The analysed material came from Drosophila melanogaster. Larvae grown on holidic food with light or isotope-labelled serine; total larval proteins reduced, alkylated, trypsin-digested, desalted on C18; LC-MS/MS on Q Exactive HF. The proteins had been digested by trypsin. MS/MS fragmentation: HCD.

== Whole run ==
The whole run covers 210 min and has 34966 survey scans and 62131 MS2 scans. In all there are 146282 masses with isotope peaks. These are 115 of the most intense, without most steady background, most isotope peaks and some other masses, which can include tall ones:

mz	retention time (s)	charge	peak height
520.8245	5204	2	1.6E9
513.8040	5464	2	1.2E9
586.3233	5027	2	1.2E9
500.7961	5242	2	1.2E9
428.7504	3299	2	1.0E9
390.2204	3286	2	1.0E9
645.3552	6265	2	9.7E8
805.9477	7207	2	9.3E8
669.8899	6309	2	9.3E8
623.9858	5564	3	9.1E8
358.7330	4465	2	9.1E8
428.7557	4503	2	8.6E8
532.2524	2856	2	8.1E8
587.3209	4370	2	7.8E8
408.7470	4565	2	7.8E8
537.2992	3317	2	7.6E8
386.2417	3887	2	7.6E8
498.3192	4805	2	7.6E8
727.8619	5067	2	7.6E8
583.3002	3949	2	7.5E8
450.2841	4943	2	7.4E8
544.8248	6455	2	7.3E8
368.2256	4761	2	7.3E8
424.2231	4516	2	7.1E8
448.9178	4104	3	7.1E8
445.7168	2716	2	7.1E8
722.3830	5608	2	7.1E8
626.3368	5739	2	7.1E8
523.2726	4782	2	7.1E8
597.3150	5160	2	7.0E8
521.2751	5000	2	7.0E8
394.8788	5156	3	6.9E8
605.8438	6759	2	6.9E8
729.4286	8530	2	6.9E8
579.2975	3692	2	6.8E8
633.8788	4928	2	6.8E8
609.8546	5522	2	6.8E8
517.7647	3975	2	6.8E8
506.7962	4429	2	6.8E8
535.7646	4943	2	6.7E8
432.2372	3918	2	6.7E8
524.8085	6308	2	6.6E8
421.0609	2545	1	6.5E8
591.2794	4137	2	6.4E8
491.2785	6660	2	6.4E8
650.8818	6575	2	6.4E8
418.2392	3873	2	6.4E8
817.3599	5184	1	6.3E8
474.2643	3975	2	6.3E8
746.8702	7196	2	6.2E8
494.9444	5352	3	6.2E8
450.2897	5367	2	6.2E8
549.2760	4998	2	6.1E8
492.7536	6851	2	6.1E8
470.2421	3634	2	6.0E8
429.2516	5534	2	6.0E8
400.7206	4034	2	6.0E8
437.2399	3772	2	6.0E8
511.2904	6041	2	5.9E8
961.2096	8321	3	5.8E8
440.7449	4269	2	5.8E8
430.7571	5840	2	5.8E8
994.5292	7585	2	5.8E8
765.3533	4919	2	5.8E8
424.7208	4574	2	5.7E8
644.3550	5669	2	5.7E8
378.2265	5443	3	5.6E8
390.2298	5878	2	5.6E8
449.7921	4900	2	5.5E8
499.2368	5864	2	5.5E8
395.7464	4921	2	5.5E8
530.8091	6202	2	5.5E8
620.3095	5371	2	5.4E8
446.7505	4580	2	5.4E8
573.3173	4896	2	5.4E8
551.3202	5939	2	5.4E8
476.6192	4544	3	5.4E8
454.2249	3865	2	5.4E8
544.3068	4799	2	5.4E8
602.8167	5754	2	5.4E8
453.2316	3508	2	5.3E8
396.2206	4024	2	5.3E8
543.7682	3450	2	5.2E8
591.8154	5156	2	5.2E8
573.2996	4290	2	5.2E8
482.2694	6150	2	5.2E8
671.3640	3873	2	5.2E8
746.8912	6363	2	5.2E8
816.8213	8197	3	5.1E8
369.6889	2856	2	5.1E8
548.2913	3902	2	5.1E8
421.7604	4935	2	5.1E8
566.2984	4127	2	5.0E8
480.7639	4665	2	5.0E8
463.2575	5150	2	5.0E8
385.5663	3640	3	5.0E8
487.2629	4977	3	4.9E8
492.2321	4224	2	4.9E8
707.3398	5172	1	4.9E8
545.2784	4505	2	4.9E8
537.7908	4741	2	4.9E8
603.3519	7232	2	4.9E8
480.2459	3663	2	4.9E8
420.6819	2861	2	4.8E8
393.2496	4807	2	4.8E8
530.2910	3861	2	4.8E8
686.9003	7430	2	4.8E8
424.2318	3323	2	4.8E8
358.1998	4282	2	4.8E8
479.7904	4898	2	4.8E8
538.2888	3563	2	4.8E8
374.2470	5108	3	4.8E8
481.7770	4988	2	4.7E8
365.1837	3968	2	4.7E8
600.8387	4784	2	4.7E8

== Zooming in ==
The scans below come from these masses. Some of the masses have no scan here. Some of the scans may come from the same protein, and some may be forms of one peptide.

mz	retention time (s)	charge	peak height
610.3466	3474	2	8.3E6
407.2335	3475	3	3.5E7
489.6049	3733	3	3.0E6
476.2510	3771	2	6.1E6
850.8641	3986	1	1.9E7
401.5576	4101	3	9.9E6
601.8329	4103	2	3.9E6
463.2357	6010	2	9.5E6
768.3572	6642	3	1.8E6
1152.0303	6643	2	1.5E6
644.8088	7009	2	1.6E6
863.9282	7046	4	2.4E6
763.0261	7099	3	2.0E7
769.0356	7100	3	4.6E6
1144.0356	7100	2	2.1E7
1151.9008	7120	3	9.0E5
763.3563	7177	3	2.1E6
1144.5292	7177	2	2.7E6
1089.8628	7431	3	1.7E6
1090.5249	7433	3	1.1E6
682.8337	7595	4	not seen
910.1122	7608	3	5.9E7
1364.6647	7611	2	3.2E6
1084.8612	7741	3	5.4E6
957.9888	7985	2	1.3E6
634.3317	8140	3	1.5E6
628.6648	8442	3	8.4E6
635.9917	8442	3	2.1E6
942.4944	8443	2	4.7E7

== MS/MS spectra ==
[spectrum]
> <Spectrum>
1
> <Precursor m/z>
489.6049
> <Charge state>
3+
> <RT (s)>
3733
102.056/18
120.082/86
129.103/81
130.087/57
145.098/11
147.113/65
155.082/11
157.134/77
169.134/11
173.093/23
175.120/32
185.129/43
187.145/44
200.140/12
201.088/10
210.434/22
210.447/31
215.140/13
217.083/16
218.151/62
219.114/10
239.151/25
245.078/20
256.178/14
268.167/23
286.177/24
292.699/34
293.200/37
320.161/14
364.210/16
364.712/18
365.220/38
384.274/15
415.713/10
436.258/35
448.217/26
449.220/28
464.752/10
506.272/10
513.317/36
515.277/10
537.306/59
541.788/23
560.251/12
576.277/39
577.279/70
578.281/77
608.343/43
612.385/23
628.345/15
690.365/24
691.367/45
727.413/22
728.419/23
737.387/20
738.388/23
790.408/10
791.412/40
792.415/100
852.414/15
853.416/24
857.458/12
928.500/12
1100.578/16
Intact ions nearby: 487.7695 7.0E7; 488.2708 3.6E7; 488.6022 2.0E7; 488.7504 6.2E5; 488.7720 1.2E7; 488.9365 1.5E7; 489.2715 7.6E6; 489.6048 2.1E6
Best candidate: VRKEVDEATAFAK via the M+3 peak
Confidence: confident, 99%
Annotated peaks: immonium E 102.056, immonium F 120.082, y1-H2O+ 129.103, y1-NH3+ 130.087, y1+ 147.113, y2-H2O+ 200.140, y2+ 218.151, b2-NH3+ 239.151, b2+ 256.178, int(TAF) 320.161, b6++ 364.210, b6++ iso1 364.712, y3+ 365.220, b3+ 384.274, y4+ 436.258, b4+ 513.317, y5+ 537.306, y6+ 608.343, b5+ 612.385, b6+ 727.413, b6+ iso1 728.419, y7+ 737.387, y7+ iso1 738.388, y8+ 852.414, y8+ iso1 853.416

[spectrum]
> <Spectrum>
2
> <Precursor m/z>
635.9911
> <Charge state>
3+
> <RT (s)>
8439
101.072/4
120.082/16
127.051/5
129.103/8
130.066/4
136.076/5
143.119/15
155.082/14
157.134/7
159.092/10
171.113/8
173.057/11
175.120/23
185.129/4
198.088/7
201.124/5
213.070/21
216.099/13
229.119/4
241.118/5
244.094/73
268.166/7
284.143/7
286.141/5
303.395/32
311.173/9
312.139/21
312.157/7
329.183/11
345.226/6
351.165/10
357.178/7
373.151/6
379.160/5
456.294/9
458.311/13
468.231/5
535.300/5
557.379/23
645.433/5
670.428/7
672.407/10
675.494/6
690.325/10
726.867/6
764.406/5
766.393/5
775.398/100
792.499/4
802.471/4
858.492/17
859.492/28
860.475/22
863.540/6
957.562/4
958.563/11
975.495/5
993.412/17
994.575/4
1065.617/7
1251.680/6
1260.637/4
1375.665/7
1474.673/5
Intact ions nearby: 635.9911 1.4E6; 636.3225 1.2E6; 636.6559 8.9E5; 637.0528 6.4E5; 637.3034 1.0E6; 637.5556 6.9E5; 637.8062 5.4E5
Best candidate: unknown

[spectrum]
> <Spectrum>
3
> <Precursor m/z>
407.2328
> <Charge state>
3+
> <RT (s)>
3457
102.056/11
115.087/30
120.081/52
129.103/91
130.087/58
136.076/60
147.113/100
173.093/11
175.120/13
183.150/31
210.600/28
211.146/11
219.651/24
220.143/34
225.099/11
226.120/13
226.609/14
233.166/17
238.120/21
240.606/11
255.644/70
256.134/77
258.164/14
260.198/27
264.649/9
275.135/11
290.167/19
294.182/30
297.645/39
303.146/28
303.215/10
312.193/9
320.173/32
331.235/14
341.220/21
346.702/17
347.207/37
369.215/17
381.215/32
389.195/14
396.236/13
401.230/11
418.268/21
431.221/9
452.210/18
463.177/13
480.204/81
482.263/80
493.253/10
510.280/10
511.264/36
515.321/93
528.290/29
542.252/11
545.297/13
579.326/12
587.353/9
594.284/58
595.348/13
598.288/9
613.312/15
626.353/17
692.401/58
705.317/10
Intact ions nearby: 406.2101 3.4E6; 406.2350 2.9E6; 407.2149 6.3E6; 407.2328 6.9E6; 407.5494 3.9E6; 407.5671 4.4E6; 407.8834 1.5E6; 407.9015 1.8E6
Best candidate: QKRDPITSFK
Confidence: confident, 99%
Annotated peaks: immonium F 120.081, y1-H2O+ 129.103, y1-NH3+ 130.087, y1+ 147.113, b4-H2O++ 255.644, b4-NH3++ 256.134, b4++ 264.649, y2+ 294.182, int(PIT) 312.193, y6++ 346.702, y3+ 381.215, b3-NH3+ 396.236, precursor-H2O+++ 401.230, y4+ 482.263, b4-H2O+ 510.280, b4-NH3+ 511.264, b4+ 528.290, y5+ 595.348, y6+ 692.401
Probable second peptide in the scan: YRC(cam)PQPSALK (3+, m/z 407.22): y2+ 260.198, b2+ 320.173, y3+ 331.235, y4+ 418.268, b3+ 480.204, y5+ 515.321, b5+ 705.317

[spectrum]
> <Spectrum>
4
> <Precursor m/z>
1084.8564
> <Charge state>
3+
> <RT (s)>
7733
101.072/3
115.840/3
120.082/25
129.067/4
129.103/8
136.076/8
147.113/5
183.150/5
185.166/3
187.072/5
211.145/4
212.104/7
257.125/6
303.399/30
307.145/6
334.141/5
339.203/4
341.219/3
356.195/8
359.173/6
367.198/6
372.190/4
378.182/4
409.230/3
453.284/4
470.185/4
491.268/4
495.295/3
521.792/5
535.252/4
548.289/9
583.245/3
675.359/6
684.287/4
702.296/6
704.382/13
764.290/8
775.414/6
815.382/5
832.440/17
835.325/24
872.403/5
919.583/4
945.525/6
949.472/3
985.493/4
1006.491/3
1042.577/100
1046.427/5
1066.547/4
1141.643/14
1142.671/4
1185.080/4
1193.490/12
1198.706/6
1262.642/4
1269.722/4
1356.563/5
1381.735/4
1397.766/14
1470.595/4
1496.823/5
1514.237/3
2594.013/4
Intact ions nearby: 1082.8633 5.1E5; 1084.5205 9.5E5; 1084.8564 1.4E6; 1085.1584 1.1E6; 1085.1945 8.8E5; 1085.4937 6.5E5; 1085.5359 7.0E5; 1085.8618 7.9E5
Best candidate: GGSMHMYAPNFYGGN(deam)GIVGAQVPLGAGVGLAC(cam)K via the M+1 peak
Confidence: probable, 85%
Annotated peaks: immonium Q 101.072, immonium F 120.082, int(GA) 129.067, y1-H2O+ 129.103, immonium Y 136.076, y1+ 147.113, int(PL-CO) 183.150, int(PL) 211.145, int(PN) 212.104, int(GAQ) 257.125, y2+ 307.145, int(PLGA) 339.203, int(IVGA) 341.219, int(VGAQ) 356.195, int(PNF) 359.173, y3+ 378.182, b5+ 470.185, y4+ 491.268, int(PLGAGV) 495.295, y11++ 521.792, y5+ 548.289, y7+ 704.382, b7+ 764.290, y8+ 775.414, y9+ 832.440, b8+ 835.325, y10+ 945.525, y11+ 1042.577, b10+ 1046.427, y12+ 1141.643, b11+ 1193.490, y13+ 1269.722, b12+ 1356.563, y15+ 1397.766, b14+ 1470.595, y16+ 1496.823

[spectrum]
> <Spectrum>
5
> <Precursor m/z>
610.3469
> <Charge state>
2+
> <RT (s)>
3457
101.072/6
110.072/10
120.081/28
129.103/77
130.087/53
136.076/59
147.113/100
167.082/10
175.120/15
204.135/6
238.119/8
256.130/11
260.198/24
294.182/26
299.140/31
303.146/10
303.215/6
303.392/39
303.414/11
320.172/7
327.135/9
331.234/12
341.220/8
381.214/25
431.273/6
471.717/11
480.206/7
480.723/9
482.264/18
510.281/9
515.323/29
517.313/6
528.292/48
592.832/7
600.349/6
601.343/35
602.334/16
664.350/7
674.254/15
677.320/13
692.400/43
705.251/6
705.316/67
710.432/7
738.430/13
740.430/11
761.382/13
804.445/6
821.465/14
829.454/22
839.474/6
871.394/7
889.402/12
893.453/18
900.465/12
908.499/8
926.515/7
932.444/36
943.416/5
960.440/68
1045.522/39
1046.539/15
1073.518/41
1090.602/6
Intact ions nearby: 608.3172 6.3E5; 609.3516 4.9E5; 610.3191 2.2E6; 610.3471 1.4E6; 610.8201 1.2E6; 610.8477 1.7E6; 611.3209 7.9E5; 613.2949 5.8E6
Same neutral mass as scan 3, in a different charge state and at about the same time. The peaks in common include scan 3's b4+, y1+, y2+, y3+, y4+ and y6+.
Best candidate: QKRDPITSFK
Confidence: confident, 99%
Annotated peaks: a1+ 101.072, immonium F 120.081, y1-H2O+ 129.103, y1-NH3+ 130.087, y1+ 147.113, y2+ 294.182, y3+ 381.214, y4+ 482.264, b4-H2O+ 510.281, b4+ 528.292, precursor-H2O++ 601.343, y6+ 692.400, a6+ 710.432, b6+ 738.430, b7-H2O+ 821.465, b7+ 839.474, b8-H2O+ 908.499, b8+ 926.515
Probable second peptide in the scan: YRC(cam)PQPSALK (2+, m/z 610.32): y2+ 260.198, b2+ 320.172, y3+ 331.234, b3+ 480.206, y5+ 515.323, b5+ 705.316, y7+ 740.430, b7+ 889.402, y8+ 900.465, b8+ 960.440, b9+ 1073.518

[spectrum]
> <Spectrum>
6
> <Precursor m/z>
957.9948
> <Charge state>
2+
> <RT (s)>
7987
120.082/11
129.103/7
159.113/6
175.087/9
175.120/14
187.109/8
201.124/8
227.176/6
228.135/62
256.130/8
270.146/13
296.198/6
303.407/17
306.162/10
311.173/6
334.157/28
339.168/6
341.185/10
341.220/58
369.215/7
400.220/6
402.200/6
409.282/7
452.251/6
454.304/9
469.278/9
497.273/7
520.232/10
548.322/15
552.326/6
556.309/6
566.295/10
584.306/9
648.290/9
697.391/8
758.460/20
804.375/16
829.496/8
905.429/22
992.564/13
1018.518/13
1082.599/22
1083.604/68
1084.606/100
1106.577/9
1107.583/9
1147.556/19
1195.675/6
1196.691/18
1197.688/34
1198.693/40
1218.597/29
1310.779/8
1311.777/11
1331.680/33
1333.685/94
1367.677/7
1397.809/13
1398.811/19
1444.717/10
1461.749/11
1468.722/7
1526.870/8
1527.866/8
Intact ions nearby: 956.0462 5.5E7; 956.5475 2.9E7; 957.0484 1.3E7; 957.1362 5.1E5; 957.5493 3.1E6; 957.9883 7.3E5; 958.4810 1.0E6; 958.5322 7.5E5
Best candidate: GVSPSGVLAELTGVQGGC(cam)AR
Confidence: confident, 99%
Annotated peaks: a2+ 129.103, y1+ 175.120, b4+ 341.185, y5+ 520.232, a7+ 556.309, b7-H2O+ 566.295, b7+ 584.306, y6+ 648.290, b8+ 697.391, y8+ 804.375, y9+ 905.429, y10+ 1018.518, y11+ 1147.556, y12+ 1218.597, y13+ 1331.680

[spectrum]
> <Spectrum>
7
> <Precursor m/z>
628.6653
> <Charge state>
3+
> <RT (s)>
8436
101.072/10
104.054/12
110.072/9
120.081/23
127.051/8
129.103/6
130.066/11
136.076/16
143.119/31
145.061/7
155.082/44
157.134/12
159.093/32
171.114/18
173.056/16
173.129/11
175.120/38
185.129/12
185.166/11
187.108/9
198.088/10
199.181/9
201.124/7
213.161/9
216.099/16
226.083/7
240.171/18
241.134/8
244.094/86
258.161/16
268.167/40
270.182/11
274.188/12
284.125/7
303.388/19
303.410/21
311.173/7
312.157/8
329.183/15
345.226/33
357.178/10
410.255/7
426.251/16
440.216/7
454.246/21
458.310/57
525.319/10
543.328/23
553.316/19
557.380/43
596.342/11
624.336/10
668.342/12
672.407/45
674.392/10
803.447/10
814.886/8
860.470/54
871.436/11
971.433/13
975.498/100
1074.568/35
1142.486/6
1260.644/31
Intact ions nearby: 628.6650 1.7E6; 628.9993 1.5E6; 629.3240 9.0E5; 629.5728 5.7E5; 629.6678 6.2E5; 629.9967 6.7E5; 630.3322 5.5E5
Best candidate: GDALPGIWVDGMDVLAVR
Confidence: confident, 99%
Annotated peaks: immonium M 104.054, int(GI-CO) 143.119, a2+ 145.061, int(PG) 155.082, int(AL-CO) 157.134, immonium W 159.093, int(GI) 171.114, b2+ 173.056, y1+ 175.120, int(AL) 185.129, int(VL-CO) 185.166, int(VL) 213.161, a3+ 216.099, b3-H2O+ 226.083, b3+ 244.094, int(LPG) 268.167, y2+ 274.188, a4+ 329.183, y3+ 345.226, b4+ 357.178, int(PGIW) 454.246, y4+ 458.310, int(PGIWV) 553.316, y5+ 557.380, a7+ 596.342, b7+ 624.336, int(PGIWVD) 668.342, y6+ 672.407, y7+ 803.447, y8+ 860.470, y9+ 975.498, y10+ 1074.568, y11+ 1260.644

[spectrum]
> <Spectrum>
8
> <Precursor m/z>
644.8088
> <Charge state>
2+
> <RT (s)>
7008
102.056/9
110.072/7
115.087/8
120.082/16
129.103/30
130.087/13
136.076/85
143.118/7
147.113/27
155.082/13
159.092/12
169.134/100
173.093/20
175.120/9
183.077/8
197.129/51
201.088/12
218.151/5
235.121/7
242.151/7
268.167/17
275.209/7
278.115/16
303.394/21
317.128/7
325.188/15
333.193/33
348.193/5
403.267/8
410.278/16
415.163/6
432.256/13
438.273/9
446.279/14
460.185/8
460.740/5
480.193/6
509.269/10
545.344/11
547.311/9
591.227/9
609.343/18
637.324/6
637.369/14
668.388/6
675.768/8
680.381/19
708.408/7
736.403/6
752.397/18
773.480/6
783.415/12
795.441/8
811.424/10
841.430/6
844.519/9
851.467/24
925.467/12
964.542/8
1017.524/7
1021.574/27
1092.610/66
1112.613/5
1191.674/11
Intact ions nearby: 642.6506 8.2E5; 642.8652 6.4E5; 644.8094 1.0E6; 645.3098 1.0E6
Best candidate: EAYNMAYLWK
Confidence: confident, 99%
Annotated peaks: a1+ 102.056, y1-H2O+ 129.103, y1-NH3+ 130.087, immonium Y 136.076, y1+ 147.113, immonium W 159.092, a2+ 173.093, b2-H2O+ 183.077, b2+ 201.088, int(NMA) 317.128, y2+ 333.193, int(AYL) 348.193, y3+ 446.279, b4-H2O+ 460.185, int(AYNM) 480.193, b5-H2O+ 591.227, y4+ 609.343, y5+ 680.381, y6+ 811.424, y7+ 925.467

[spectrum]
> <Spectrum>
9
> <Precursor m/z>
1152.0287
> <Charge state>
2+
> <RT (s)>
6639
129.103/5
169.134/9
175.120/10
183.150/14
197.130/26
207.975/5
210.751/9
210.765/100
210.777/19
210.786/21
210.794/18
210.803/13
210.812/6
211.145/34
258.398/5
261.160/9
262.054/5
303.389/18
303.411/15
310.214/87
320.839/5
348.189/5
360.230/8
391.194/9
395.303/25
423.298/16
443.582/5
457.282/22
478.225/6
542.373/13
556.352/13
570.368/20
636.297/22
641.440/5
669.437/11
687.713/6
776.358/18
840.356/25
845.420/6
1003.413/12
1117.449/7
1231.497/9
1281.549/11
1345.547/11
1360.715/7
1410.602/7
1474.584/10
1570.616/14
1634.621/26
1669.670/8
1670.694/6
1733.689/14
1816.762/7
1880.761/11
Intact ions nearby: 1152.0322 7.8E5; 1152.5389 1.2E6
Best candidate: LPVIFVC(cam)ENNNYGM(ox)GTSSER
Confidence: confident, 99%
Annotated peaks: int(PV-CO) 169.134, y1+ 175.120, a2+ 183.150, int(PV) 197.130, b2+ 211.145, int(IF) 261.160, b3+ 310.214, int(VIF) 360.230, y3+ 391.194, a4+ 395.303, b4+ 423.298, int(PVIF) 457.282, y4+ 478.225, a5+ 542.373, int(PVIFV) 556.352, b5+ 570.368, y6+ 636.297, a6+ 641.440, b6+ 669.437, y8-CH4SO+ 776.358, y8+ 840.356, y9+ 1003.413, y10+ 1117.449, y11+ 1231.497, y12-CH4SO+ 1281.549, y12+ 1345.547, y13+ 1474.584, y14-CH4SO+ 1570.616, y14+ 1634.621, y15+ 1733.689, y16-CH4SO+ 1816.762, y16+ 1880.761

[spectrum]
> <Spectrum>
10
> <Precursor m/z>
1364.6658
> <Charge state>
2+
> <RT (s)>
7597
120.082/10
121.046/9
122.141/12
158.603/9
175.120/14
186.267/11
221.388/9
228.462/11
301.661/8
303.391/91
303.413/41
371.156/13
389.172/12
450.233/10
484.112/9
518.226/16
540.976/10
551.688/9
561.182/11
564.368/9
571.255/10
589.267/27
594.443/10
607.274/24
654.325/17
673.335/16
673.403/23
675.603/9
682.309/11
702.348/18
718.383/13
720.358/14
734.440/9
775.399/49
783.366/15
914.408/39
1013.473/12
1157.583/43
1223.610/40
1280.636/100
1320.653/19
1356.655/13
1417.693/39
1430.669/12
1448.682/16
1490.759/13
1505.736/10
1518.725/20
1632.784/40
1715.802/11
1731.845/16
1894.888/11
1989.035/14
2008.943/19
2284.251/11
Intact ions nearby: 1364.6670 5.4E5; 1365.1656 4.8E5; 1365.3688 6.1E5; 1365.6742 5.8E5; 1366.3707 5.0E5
Best candidate: SATEFAINYVNTHGPLVMETNTYR
Confidence: confident, 99%
Annotated peaks: immonium F 120.082, y1+ 175.120, b4-H2O+ 371.156, b4+ 389.172, b5-H2O+ 518.226, b6-H2O+ 589.267, b6+ 607.274, y5+ 654.325, b7-H2O+ 702.348, b7+ 720.358, y6+ 783.366, y7+ 914.408, y8+ 1013.473, y10+ 1223.610, y11+ 1280.636, y12+ 1417.693, b13-H2O+ 1430.669, b13+ 1448.682, y13+ 1518.725, y14+ 1632.784, y15+ 1731.845, y17+ 2008.943

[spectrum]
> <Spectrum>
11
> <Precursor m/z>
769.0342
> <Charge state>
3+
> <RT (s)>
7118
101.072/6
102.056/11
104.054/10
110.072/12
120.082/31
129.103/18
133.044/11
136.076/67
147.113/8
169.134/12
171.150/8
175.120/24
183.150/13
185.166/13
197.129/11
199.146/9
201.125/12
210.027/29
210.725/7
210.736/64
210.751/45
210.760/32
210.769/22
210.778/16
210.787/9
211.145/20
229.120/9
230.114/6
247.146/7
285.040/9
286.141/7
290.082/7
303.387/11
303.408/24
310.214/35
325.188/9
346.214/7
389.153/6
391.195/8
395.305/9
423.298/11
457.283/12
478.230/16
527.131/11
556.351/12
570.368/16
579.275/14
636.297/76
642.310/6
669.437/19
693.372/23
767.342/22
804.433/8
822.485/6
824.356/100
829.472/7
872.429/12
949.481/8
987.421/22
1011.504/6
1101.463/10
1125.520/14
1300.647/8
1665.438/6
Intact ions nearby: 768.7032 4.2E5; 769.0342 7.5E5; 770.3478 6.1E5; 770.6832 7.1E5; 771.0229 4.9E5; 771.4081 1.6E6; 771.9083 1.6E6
Best candidate: LPVIFVC(cam)ENNNYGM(ox)GTSSER via the M+2 peak
Confidence: probable, 85%
Annotated peaks: immonium E 102.056, immonium M 104.054, immonium F 120.082, immonium C(cam) 133.044, immonium Y 136.076, y1+ 175.120, a2+ 183.150, b2+ 211.145, b3+ 310.214, int(VC(cam)E) 389.153, y3+ 391.195, a4+ 395.305, b4+ 423.298, int(PVIF) 457.283, y4+ 478.230, int(PVIFV) 556.351, b5+ 570.368, y5+ 579.275, y6+ 636.297, b6+ 669.437, b7+ 829.472, b11+ 1300.647

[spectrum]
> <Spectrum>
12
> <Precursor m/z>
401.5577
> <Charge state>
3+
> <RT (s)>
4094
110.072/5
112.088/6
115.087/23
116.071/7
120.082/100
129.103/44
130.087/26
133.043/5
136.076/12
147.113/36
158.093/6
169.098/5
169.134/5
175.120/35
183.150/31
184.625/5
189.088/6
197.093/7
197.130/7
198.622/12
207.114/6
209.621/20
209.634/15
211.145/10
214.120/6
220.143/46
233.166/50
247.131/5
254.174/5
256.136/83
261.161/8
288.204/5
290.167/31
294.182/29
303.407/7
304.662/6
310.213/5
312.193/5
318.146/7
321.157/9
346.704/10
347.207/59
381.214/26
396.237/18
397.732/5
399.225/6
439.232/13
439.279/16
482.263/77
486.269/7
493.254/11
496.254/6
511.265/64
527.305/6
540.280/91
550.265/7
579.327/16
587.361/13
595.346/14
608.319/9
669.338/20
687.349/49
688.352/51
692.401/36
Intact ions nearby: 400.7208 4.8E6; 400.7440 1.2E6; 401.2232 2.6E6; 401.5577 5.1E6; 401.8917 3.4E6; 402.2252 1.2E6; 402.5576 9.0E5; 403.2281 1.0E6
Compared with scan 3, this peptide measures about 17.03 Da lighter. The peaks in common include that scan's y1+, y2+, y3+, y4+, y5+, y6+ and y6++. Moved by the same mass, divided by the ion's charge: that scan's b4+ to 511.265, b4++ to 256.136.
Best candidate: (pyro)-QKRDPITSFK
Confidence: confident, 99%
Annotated peaks: immonium R-NH3 112.088, immonium F 120.082, y1-H2O+ 129.103, y1-NH3+ 130.087, y1+ 147.113, int(PI-CO) 183.150, int(TS) 189.088, b3++ 198.622, int(PI) 211.145, b4-H2O++ 247.131, b4++ 256.136, y2+ 294.182, b5++ 304.662, int(PIT) 312.193, y6++ 346.704, y3+ 381.214, b3+ 396.237, int(PITS) 399.225, y4+ 482.263, b4-H2O+ 493.254, b4+ 511.265, y5+ 595.346, b5+ 608.319, y6+ 692.401

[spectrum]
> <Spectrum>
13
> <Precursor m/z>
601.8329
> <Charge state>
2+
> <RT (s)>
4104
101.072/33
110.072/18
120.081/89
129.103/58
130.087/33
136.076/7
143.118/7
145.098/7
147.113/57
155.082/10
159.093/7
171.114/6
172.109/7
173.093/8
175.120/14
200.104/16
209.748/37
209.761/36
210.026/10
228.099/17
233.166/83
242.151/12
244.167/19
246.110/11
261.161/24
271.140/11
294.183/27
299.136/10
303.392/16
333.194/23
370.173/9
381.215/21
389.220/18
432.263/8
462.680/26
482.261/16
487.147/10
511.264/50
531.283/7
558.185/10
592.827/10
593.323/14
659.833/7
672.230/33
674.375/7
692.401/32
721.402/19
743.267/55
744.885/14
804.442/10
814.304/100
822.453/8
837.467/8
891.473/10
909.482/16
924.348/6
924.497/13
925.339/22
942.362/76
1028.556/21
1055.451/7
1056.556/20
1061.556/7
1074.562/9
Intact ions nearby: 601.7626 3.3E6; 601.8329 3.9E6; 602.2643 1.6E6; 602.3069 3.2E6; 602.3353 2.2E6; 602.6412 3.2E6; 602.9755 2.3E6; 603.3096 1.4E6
The same neutral mass as scan 12, at another charge and at about the same time. The peaks in common include scan 12's b4+, y1+, y2+, y3+, y4+ and y6+.
Best candidate: (pyro)-QKRDPITSFK
Confidence: confident, 99%
Annotated peaks: immonium Q 101.072, immonium F 120.081, y1-H2O+ 129.103, y1-NH3+ 130.087, y1+ 147.113, y2+ 294.183, y3+ 381.215, y4+ 482.261, b4+ 511.264, precursor-H2O++ 592.827, precursor-NH3++ 593.323, y6+ 692.401, b6+ 721.402, b7-H2O+ 804.442, b7+ 822.453, b8-H2O+ 891.473, b8+ 909.482, a9+ 1028.556, b9+ 1056.556

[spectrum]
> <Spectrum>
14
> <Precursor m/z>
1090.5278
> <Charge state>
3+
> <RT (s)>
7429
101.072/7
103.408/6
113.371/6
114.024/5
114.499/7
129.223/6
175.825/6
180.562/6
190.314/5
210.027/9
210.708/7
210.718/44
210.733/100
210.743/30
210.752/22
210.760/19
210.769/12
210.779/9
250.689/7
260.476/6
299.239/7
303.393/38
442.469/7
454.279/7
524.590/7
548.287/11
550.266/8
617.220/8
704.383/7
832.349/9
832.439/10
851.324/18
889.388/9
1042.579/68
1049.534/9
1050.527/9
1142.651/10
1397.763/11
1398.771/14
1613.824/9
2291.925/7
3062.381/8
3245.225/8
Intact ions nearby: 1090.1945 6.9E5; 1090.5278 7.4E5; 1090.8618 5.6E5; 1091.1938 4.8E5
Best candidate: GGSM(ox)HMYAPNFYGGN(deam)GIVGAQVPLGAGVGLAC(cam)K via the M+2 peak
Confidence: unlikely, 35%
Not ruled out: GGSMHM(ox)YAPNFYGGNGIVGAQVPLGAGVGLAC(cam)K via the M+3 peak - unlikely, 10%; GGSM(ox)HMYAPN(deam)FYGGNGIVGAQVPLGAGVGLAC(cam)K via the M+2 peak - unlikely, 5%; GGSM(ox)HMYAPNFYGGNGIVGAQVPLGAGVGLAC(cam)K via the M+3 peak - unlikely, 5%
Annotated peaks for the leading candidate: immonium Q 101.072, y5+ 548.287, b6+ 617.220, y7+ 704.383, y9+ 832.439, b8+ 851.324, y11+ 1042.579, y15+ 1397.763, y15+ iso1 1398.771

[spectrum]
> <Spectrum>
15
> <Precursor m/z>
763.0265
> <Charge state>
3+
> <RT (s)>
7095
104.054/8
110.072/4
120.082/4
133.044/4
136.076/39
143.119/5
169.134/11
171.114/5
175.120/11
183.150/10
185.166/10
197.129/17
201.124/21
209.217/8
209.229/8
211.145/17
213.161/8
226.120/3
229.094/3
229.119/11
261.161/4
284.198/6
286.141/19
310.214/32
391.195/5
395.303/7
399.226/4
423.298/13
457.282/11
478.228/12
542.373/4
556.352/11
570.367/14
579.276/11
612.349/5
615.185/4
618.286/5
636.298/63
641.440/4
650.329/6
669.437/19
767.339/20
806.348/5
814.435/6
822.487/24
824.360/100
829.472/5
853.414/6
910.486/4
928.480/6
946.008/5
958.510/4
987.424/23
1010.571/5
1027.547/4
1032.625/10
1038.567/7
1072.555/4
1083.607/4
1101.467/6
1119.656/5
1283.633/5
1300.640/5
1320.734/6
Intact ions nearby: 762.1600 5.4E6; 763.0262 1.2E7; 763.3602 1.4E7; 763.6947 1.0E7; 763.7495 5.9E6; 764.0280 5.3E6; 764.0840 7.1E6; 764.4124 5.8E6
Compared with scan 9, this peptide measures about 15.99 Da lighter. Shared peaks include that scan's b3+, b4+, b5+, b6+, y1+, y3+, y4+ and y6+. Moved by the same mass: scan 9's y8+ to 824.360, y9+ to 987.424, y10+ to 1101.467.
Best candidate: LPVIFVC(cam)ENNNYGMGTSSER
Confidence: confident, 99%
Annotated peaks: immonium M 104.054, immonium F 120.082, immonium C(cam) 133.044, immonium Y 136.076, int(PV-CO) 169.134, y1+ 175.120, a2+ 183.150, int(VI-CO) 185.166, int(PV) 197.129, b2+ 211.145, int(VI) 213.161, int(NN) 229.094, int(IF) 261.161, b3+ 310.214, y3+ 391.195, a4+ 395.303, b4+ 423.298, int(PVIF) 457.282, y4+ 478.228, a5+ 542.373, int(PVIFV) 556.352, b5+ 570.367, y5+ 579.276, y6-H2O+ 618.286, y6+ 636.298, a6+ 641.440, b6+ 669.437, y7+ 767.339, y8-H2O+ 806.348, y8+ 824.360, b7+ 829.472, b8+ 958.510, y9+ 987.424, b9+ 1072.555, y10+ 1101.467, b11+ 1300.640

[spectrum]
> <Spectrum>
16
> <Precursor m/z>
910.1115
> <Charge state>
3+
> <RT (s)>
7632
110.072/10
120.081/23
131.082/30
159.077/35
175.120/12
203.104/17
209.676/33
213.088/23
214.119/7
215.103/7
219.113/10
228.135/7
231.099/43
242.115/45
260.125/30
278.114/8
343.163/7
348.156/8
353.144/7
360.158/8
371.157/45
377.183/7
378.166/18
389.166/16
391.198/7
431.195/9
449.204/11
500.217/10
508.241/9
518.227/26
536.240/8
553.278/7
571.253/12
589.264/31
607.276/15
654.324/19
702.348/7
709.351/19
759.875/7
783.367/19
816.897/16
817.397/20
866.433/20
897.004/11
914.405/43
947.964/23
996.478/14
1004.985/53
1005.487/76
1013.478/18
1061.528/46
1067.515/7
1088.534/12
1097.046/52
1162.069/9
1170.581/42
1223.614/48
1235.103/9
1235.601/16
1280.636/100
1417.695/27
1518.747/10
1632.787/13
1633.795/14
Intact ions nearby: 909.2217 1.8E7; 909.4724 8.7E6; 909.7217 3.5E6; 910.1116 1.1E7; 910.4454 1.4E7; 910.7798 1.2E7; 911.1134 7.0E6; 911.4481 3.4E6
The same neutral mass as scan 10, in a different charge state. The peaks in common include that scan's y6+, y7+, y8+, y10+, y11+, y12+, y13+ and y14+.
Best candidate: SATEFAINYVNTHGPLVMETNTYR
Confidence: confident, 99%
Annotated peaks: immonium H 110.072, immonium F 120.081, a2+ 131.082, b2+ 159.077, y1+ 175.120, int(TE-CO) 203.104, int(TE-H2O) 213.088, int(VN) 214.119, int(FA) 219.113, int(IN) 228.135, int(TE) 231.099, b3-H2O+ 242.115, b3+ 260.125, int(NY) 278.114, int(EFA) 348.156, int(VME) 360.158, b4-H2O+ 371.157, int(NYV) 377.183, int(TEF) 378.166, b4+ 389.166, int(INY) 391.198, int(ATEF) 449.204, a5+ 508.241, b5-H2O+ 518.227, b5+ 536.240, y4+ 553.278, b6-H2O+ 589.264, b6+ 607.276, y5+ 654.324, b7-H2O+ 702.348, y12++ 709.351, y13++ 759.875, y6+ 783.367, y14++ 816.897, y14++ iso1 817.397, y15++ 866.433, y7+ 914.405, y16++ 947.964, y17-NH3++ 996.478, y17++ 1004.985, y17++ iso1 1005.487, y8+ 1013.478, y18++ 1061.528, b20++ 1088.534, y19++ 1097.046, y20-NH3++ 1162.069, y20++ 1170.581, y10+ 1223.614, y21++ 1235.103, y21++ iso1 1235.601, y11+ 1280.636, y12+ 1417.695, y13+ 1518.747, y14+ 1632.787, y14+ iso1 1633.795

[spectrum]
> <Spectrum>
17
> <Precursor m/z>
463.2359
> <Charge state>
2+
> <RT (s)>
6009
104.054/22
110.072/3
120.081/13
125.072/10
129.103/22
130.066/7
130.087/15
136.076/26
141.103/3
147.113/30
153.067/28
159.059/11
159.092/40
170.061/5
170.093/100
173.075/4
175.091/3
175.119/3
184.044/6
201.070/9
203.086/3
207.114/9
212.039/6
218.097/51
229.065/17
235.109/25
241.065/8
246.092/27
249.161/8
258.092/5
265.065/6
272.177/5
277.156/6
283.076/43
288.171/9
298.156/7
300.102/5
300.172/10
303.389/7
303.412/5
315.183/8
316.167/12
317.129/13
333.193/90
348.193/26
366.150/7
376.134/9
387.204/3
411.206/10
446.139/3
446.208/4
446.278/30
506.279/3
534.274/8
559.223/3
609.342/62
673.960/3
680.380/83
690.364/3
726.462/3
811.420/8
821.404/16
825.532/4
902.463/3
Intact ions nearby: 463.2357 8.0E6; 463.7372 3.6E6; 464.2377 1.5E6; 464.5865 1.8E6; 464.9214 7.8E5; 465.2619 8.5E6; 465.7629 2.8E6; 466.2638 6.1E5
Against scan 8, the neutral mass is about 363.15 Da lighter. The peaks in common include that scan's y1+, y2+, y3+, y4+, y5+ and y6+.
Best candidate: NMAYLWK
Confidence: confident, 99%
Annotated peaks: immonium M 104.054, y1-H2O+ 129.103, y1-NH3+ 130.087, immonium Y 136.076, y1+ 147.113, immonium W 159.092, int(MA-CO) 175.091, int(MA) 203.086, int(AY-CO) 207.114, a2+ 218.097, b2-NH3+ 229.065, int(AY) 235.109, b2+ 246.092, int(YL-CO) 249.161, int(LW-CO) 272.177, int(YL) 277.156, b3-NH3+ 300.102, int(LW) 300.172, y2-H2O+ 315.183, y2-NH3+ 316.167, b3+ 317.129, y2+ 333.193, int(AYL) 348.193, int(MAY) 366.150, y3+ 446.278, int(AYLW) 534.274, y4+ 609.342, y5+ 680.380, y6+ 811.420

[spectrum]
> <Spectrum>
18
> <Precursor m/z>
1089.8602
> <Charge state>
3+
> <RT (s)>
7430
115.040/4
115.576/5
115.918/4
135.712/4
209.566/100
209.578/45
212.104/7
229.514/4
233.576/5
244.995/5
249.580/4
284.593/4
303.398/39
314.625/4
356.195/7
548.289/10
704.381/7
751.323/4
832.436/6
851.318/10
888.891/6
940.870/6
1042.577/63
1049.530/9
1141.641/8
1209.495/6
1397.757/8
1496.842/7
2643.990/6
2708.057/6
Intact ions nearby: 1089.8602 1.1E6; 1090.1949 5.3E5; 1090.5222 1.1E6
Best candidate: GGSMHM(ox)YAPNFYGGNGIVGAQVPLGAGVGLAC(cam)K via the M+1 peak
Confidence: unlikely, 35%
Not ruled out: GGSM(ox)HMYAPNFYGGN(deam)GIVGAQVPLGAGVGLAC(cam)K - unlikely, 30%; GGSM(ox)HMYAPNFYGGNGIVGAQVPLGAGVGLAC(cam)K via the M+1 peak - unlikely, 20%
Annotated peaks for the leading candidate: int(VGAQ) 356.195, y5+ 548.289, y7+ 704.381, y9+ 832.436, b8+ 851.318, y11+ 1042.577, y12+ 1141.641, b11+ 1209.495, y15+ 1397.757, y16+ 1496.842

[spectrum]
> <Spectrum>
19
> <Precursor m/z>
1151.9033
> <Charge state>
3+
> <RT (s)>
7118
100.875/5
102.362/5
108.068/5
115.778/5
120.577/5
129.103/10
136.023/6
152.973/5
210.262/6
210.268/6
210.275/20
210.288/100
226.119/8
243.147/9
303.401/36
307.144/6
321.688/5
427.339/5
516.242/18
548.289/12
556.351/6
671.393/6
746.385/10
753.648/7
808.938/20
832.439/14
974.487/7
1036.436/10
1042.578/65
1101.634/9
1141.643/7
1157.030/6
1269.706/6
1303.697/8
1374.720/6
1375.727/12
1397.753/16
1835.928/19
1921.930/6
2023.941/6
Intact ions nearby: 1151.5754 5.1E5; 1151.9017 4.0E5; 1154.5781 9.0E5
Best candidate: GKGGSMHM(ox)YAPNFYGGNGIVGAQVPLGAGVGLAC(cam)K via the M+2 peak
Confidence: possible, 45%
Not ruled out: GKGGSM(ox)HMYAPNFYGGNGIVGAQVPLGAGVGLAC(cam)K via the M+2 peak - unlikely, 35%; GKGGSM(ox)HMYAPNFYGGN(deam)GIVGAQVPLGAGVGLAC(cam)K via the M+1 peak - unlikely, 5%
Annotated peaks for the leading candidate: y1-H2O+ 129.103, b3-NH3+ 226.119, b3+ 243.147, y2+ 307.144, y5+ 548.289, y9+ 832.439, b10+ 1036.436, y11+ 1042.578, y12+ 1141.643, y13+ 1269.706, y15+ 1397.753

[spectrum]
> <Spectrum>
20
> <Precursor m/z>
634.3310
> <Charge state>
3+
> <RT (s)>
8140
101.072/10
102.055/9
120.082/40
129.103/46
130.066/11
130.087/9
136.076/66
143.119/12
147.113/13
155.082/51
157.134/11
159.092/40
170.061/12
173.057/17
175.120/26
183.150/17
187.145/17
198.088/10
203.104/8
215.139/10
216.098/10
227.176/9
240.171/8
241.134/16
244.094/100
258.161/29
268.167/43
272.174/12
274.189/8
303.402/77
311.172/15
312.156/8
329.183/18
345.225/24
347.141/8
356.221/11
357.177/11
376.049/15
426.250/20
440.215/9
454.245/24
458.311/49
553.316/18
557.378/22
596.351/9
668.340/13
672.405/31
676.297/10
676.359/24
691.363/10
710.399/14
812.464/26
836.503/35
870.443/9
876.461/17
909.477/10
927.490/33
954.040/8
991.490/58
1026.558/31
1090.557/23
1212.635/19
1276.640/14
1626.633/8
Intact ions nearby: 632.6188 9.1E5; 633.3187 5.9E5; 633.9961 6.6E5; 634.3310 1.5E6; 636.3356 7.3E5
Best candidate: GDALPGIWVDGM(ox)DVLAVR via the M+1 peak
Confidence: confident, 99%
Annotated peaks: immonium W 159.092, b2+ 173.057, y1+ 175.120, a3+ 216.098, b3+ 244.094, int(LPG) 268.167, y2+ 274.189, a4+ 329.183, y3+ 345.225, b4+ 357.177, int(PGIW) 454.245, y4+ 458.311, int(PGIWV) 553.316, y5+ 557.378, int(PGIWVD) 668.340, y6+ 672.405, y8-CH4SO+ 812.464, y8+ 876.461, b9+ 909.477, y9-CH4SO+ 927.490, y9+ 991.490, y10-CH4SO+ 1026.558, y10+ 1090.557, y11-CH4SO+ 1212.635, y11+ 1276.640

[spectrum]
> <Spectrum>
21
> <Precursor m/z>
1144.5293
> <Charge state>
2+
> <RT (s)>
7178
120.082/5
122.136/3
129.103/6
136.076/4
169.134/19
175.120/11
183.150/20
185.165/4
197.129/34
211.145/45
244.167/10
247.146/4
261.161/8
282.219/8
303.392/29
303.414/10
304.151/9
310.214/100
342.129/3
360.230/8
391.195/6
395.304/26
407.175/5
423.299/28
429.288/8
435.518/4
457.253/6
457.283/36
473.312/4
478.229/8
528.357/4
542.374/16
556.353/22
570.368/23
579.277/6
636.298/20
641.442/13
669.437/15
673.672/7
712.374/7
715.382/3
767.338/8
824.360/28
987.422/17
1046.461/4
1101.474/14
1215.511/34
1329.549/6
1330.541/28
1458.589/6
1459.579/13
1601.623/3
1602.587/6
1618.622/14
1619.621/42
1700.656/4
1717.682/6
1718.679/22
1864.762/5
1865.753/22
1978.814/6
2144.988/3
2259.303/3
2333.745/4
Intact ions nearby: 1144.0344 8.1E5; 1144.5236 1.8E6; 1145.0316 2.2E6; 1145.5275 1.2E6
Against scan 15, the neutral mass is about 0.99 Da heavier. The peaks in common include scan 15's y3+, y4+, y5+, y6+, y7+, y8+, y9+ and y10+.
Best candidate: LPVIFVC(cam)EN(deam)NNYGMGTSSER
Confidence: probable, 95%
Annotated peaks: immonium F 120.082, immonium Y 136.076, int(PV-CO) 169.134, y1+ 175.120, a2+ 183.150, int(PV) 197.129, b2+ 211.145, int(FV) 247.146, int(IF) 261.161, a3+ 282.219, b3+ 310.214, int(VIF) 360.230, y3+ 391.195, a4+ 395.304, int(FVC(cam)) 407.175, b4+ 423.299, int(PVIF) 457.283, y4+ 478.229, a5+ 542.374, int(PVIFV) 556.353, b5+ 570.368, y5+ 579.277, y6+ 636.298, a6+ 641.442, b6+ 669.437, y7+ 767.338, y8+ 824.360, y9+ 987.422, y10+ 1101.474, y11+ 1215.511, y12+ 1330.541, y13+ 1459.579, y14-NH3+ 1602.587, y14+ 1619.621, y15+ 1718.679, y16+ 1865.753

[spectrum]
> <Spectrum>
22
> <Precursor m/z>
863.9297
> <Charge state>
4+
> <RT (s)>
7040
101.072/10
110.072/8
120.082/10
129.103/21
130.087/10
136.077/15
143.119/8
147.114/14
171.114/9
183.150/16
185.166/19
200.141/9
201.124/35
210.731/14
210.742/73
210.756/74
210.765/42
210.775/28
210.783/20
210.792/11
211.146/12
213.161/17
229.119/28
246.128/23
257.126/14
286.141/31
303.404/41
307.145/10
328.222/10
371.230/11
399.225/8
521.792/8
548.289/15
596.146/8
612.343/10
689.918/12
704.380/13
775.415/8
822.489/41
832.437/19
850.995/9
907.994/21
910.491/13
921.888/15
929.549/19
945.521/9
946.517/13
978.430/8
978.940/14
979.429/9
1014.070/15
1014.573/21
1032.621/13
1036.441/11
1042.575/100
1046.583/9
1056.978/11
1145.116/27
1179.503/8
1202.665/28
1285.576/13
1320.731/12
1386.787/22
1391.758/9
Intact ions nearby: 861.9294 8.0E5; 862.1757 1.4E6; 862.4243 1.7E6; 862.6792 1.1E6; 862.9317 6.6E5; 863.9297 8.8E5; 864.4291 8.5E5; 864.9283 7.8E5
Best candidate: GKGGSMHM(ox)YAPNFYGGNGIVGAQVPLGAGVGLAC(cam)K via the M+1 peak
Confidence: possible, 50%
Not ruled out: GKGGSM(ox)HMYAPNFYGGNGIVGAQVPLGAGVGLAC(cam)K via the M+1 peak - unlikely, 35%
The site of the modification is ambiguous.
Annotated peaks for the leading candidate: immonium Q 101.072, immonium H 110.072, immonium F 120.082, y1-H2O+ 129.103, y1-NH3+ 130.087, immonium Y 136.077, y1+ 147.114, int(GAQ) 257.126, y2+ 307.145, y11++ 521.792, y5+ 548.289, y7+ 704.380, y8+ 775.415, y9+ 832.437, b18++ 921.888, y10+ 945.521, y10+ iso1 946.517, b19++ 978.430, b19++ iso1 978.940, b10+ 1036.441, y11+ 1042.575

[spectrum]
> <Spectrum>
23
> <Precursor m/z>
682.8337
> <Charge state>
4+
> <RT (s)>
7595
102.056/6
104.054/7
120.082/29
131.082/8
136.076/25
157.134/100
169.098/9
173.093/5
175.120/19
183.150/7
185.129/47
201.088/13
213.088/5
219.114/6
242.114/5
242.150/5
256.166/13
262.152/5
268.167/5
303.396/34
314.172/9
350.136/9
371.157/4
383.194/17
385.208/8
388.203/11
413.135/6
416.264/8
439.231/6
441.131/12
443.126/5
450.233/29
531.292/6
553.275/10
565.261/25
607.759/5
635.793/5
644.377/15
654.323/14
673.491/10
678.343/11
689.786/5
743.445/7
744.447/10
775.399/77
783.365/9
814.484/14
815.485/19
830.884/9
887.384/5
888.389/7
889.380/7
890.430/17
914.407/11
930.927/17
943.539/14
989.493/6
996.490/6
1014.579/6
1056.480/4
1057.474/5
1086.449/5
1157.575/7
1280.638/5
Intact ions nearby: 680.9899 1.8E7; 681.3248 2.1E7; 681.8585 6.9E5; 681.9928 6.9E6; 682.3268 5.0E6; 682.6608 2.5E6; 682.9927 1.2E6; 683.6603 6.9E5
Same neutral mass as scan 16, in a different charge state. Shared peaks include scan 16's y1+, y4+, y5+, y6+, y7+ and y11+.
Best candidate: SATEFAINYVNTHGPLVMETNTYR
Confidence: probable, 90%
Annotated peaks: immonium E 102.056, immonium M 104.054, immonium F 120.082, a2+ 131.082, immonium Y 136.076, y1+ 175.120, b3-H2O+ 242.114, b4-H2O+ 371.157, y3+ 439.231, y4+ 553.275, y5+ 654.323, y6+ 783.365, y7+ 914.407, y11+ 1280.638

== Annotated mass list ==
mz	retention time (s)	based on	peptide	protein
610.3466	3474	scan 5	QKRDPITSFK	Pdha1
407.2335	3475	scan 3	QKRDPITSFK	Pdha1
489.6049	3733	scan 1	VRKEVDEATAFAK via the M+3 peak	Pdha1
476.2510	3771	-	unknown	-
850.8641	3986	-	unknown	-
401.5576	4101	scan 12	(pyro)-QKRDPITSFK	Pdha1
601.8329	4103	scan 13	(pyro)-QKRDPITSFK	Pdha1
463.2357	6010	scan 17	NMAYLWK	Pdha1
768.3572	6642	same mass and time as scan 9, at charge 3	LPVIFVC(cam)ENNNYGM(ox)GTSSER	Pdha1
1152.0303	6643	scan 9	LPVIFVC(cam)ENNNYGM(ox)GTSSER	Pdha1
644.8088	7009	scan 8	EAYNMAYLWK	Pdha1
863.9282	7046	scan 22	GKGGSMHM(ox)YAPNFYGGNGIVGAQVPLGAGVGLAC(cam)K via the M+1 peak (site uncertain)	Pdha1
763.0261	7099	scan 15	LPVIFVC(cam)ENNNYGMGTSSER	Pdha1
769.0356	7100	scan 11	LPVIFVC(cam)ENNNYGM(ox)GTSSER via the M+2 peak	Pdha1
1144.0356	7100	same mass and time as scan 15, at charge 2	LPVIFVC(cam)ENNNYGMGTSSER	Pdha1
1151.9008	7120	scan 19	GKGGSMHM(ox)YAPNFYGGNGIVGAQVPLGAGVGLAC(cam)K via the M+2 peak (modification uncertain)	Pdha1
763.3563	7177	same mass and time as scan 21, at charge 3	LPVIFVC(cam)EN(deam)NNYGMGTSSER	Pdha1
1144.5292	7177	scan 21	LPVIFVC(cam)EN(deam)NNYGMGTSSER	Pdha1
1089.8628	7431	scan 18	GGSMHM(ox)YAPNFYGGNGIVGAQVPLGAGVGLAC(cam)K via the M+1 peak (modification uncertain)	Pdha1
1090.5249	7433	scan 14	GGSM(ox)HMYAPNFYGGN(deam)GIVGAQVPLGAGVGLAC(cam)K via the M+2 peak (only a guess)	Pdha1, if the peptide is right
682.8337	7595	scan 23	SATEFAINYVNTHGPLVMETNTYR	Pdha1
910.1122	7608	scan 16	SATEFAINYVNTHGPLVMETNTYR	Pdha1
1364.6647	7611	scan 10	SATEFAINYVNTHGPLVMETNTYR	Pdha1
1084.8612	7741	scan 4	GGSMHMYAPNFYGGN(deam)GIVGAQVPLGAGVGLAC(cam)K via the M+1 peak	Pdha1
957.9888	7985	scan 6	GVSPSGVLAELTGVQGGC(cam)AR	Pdha1
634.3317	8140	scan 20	GDALPGIWVDGM(ox)DVLAVR via the M+1 peak	Pdha1
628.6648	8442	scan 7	GDALPGIWVDGMDVLAVR	Pdha1
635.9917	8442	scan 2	unknown	-
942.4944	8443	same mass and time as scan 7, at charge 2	GDALPGIWVDGMDVLAVR	Pdha1

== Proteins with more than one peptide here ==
- Scans 1, 3, 4, 5, 6, 7, 8, 9, 10, 11, 12, 13, 15, 16, 17, 18, 19, 20, 21, 22 and 23: 10 peptides of Pyruvate dehydrogenase E1 component subunit alpha (Pdha1, Q7KVX1). These scans cover residues 176-230, 254-283, 294-335, 359-368 and 389-401 of its 443 residues. Scan 14 may belong here too.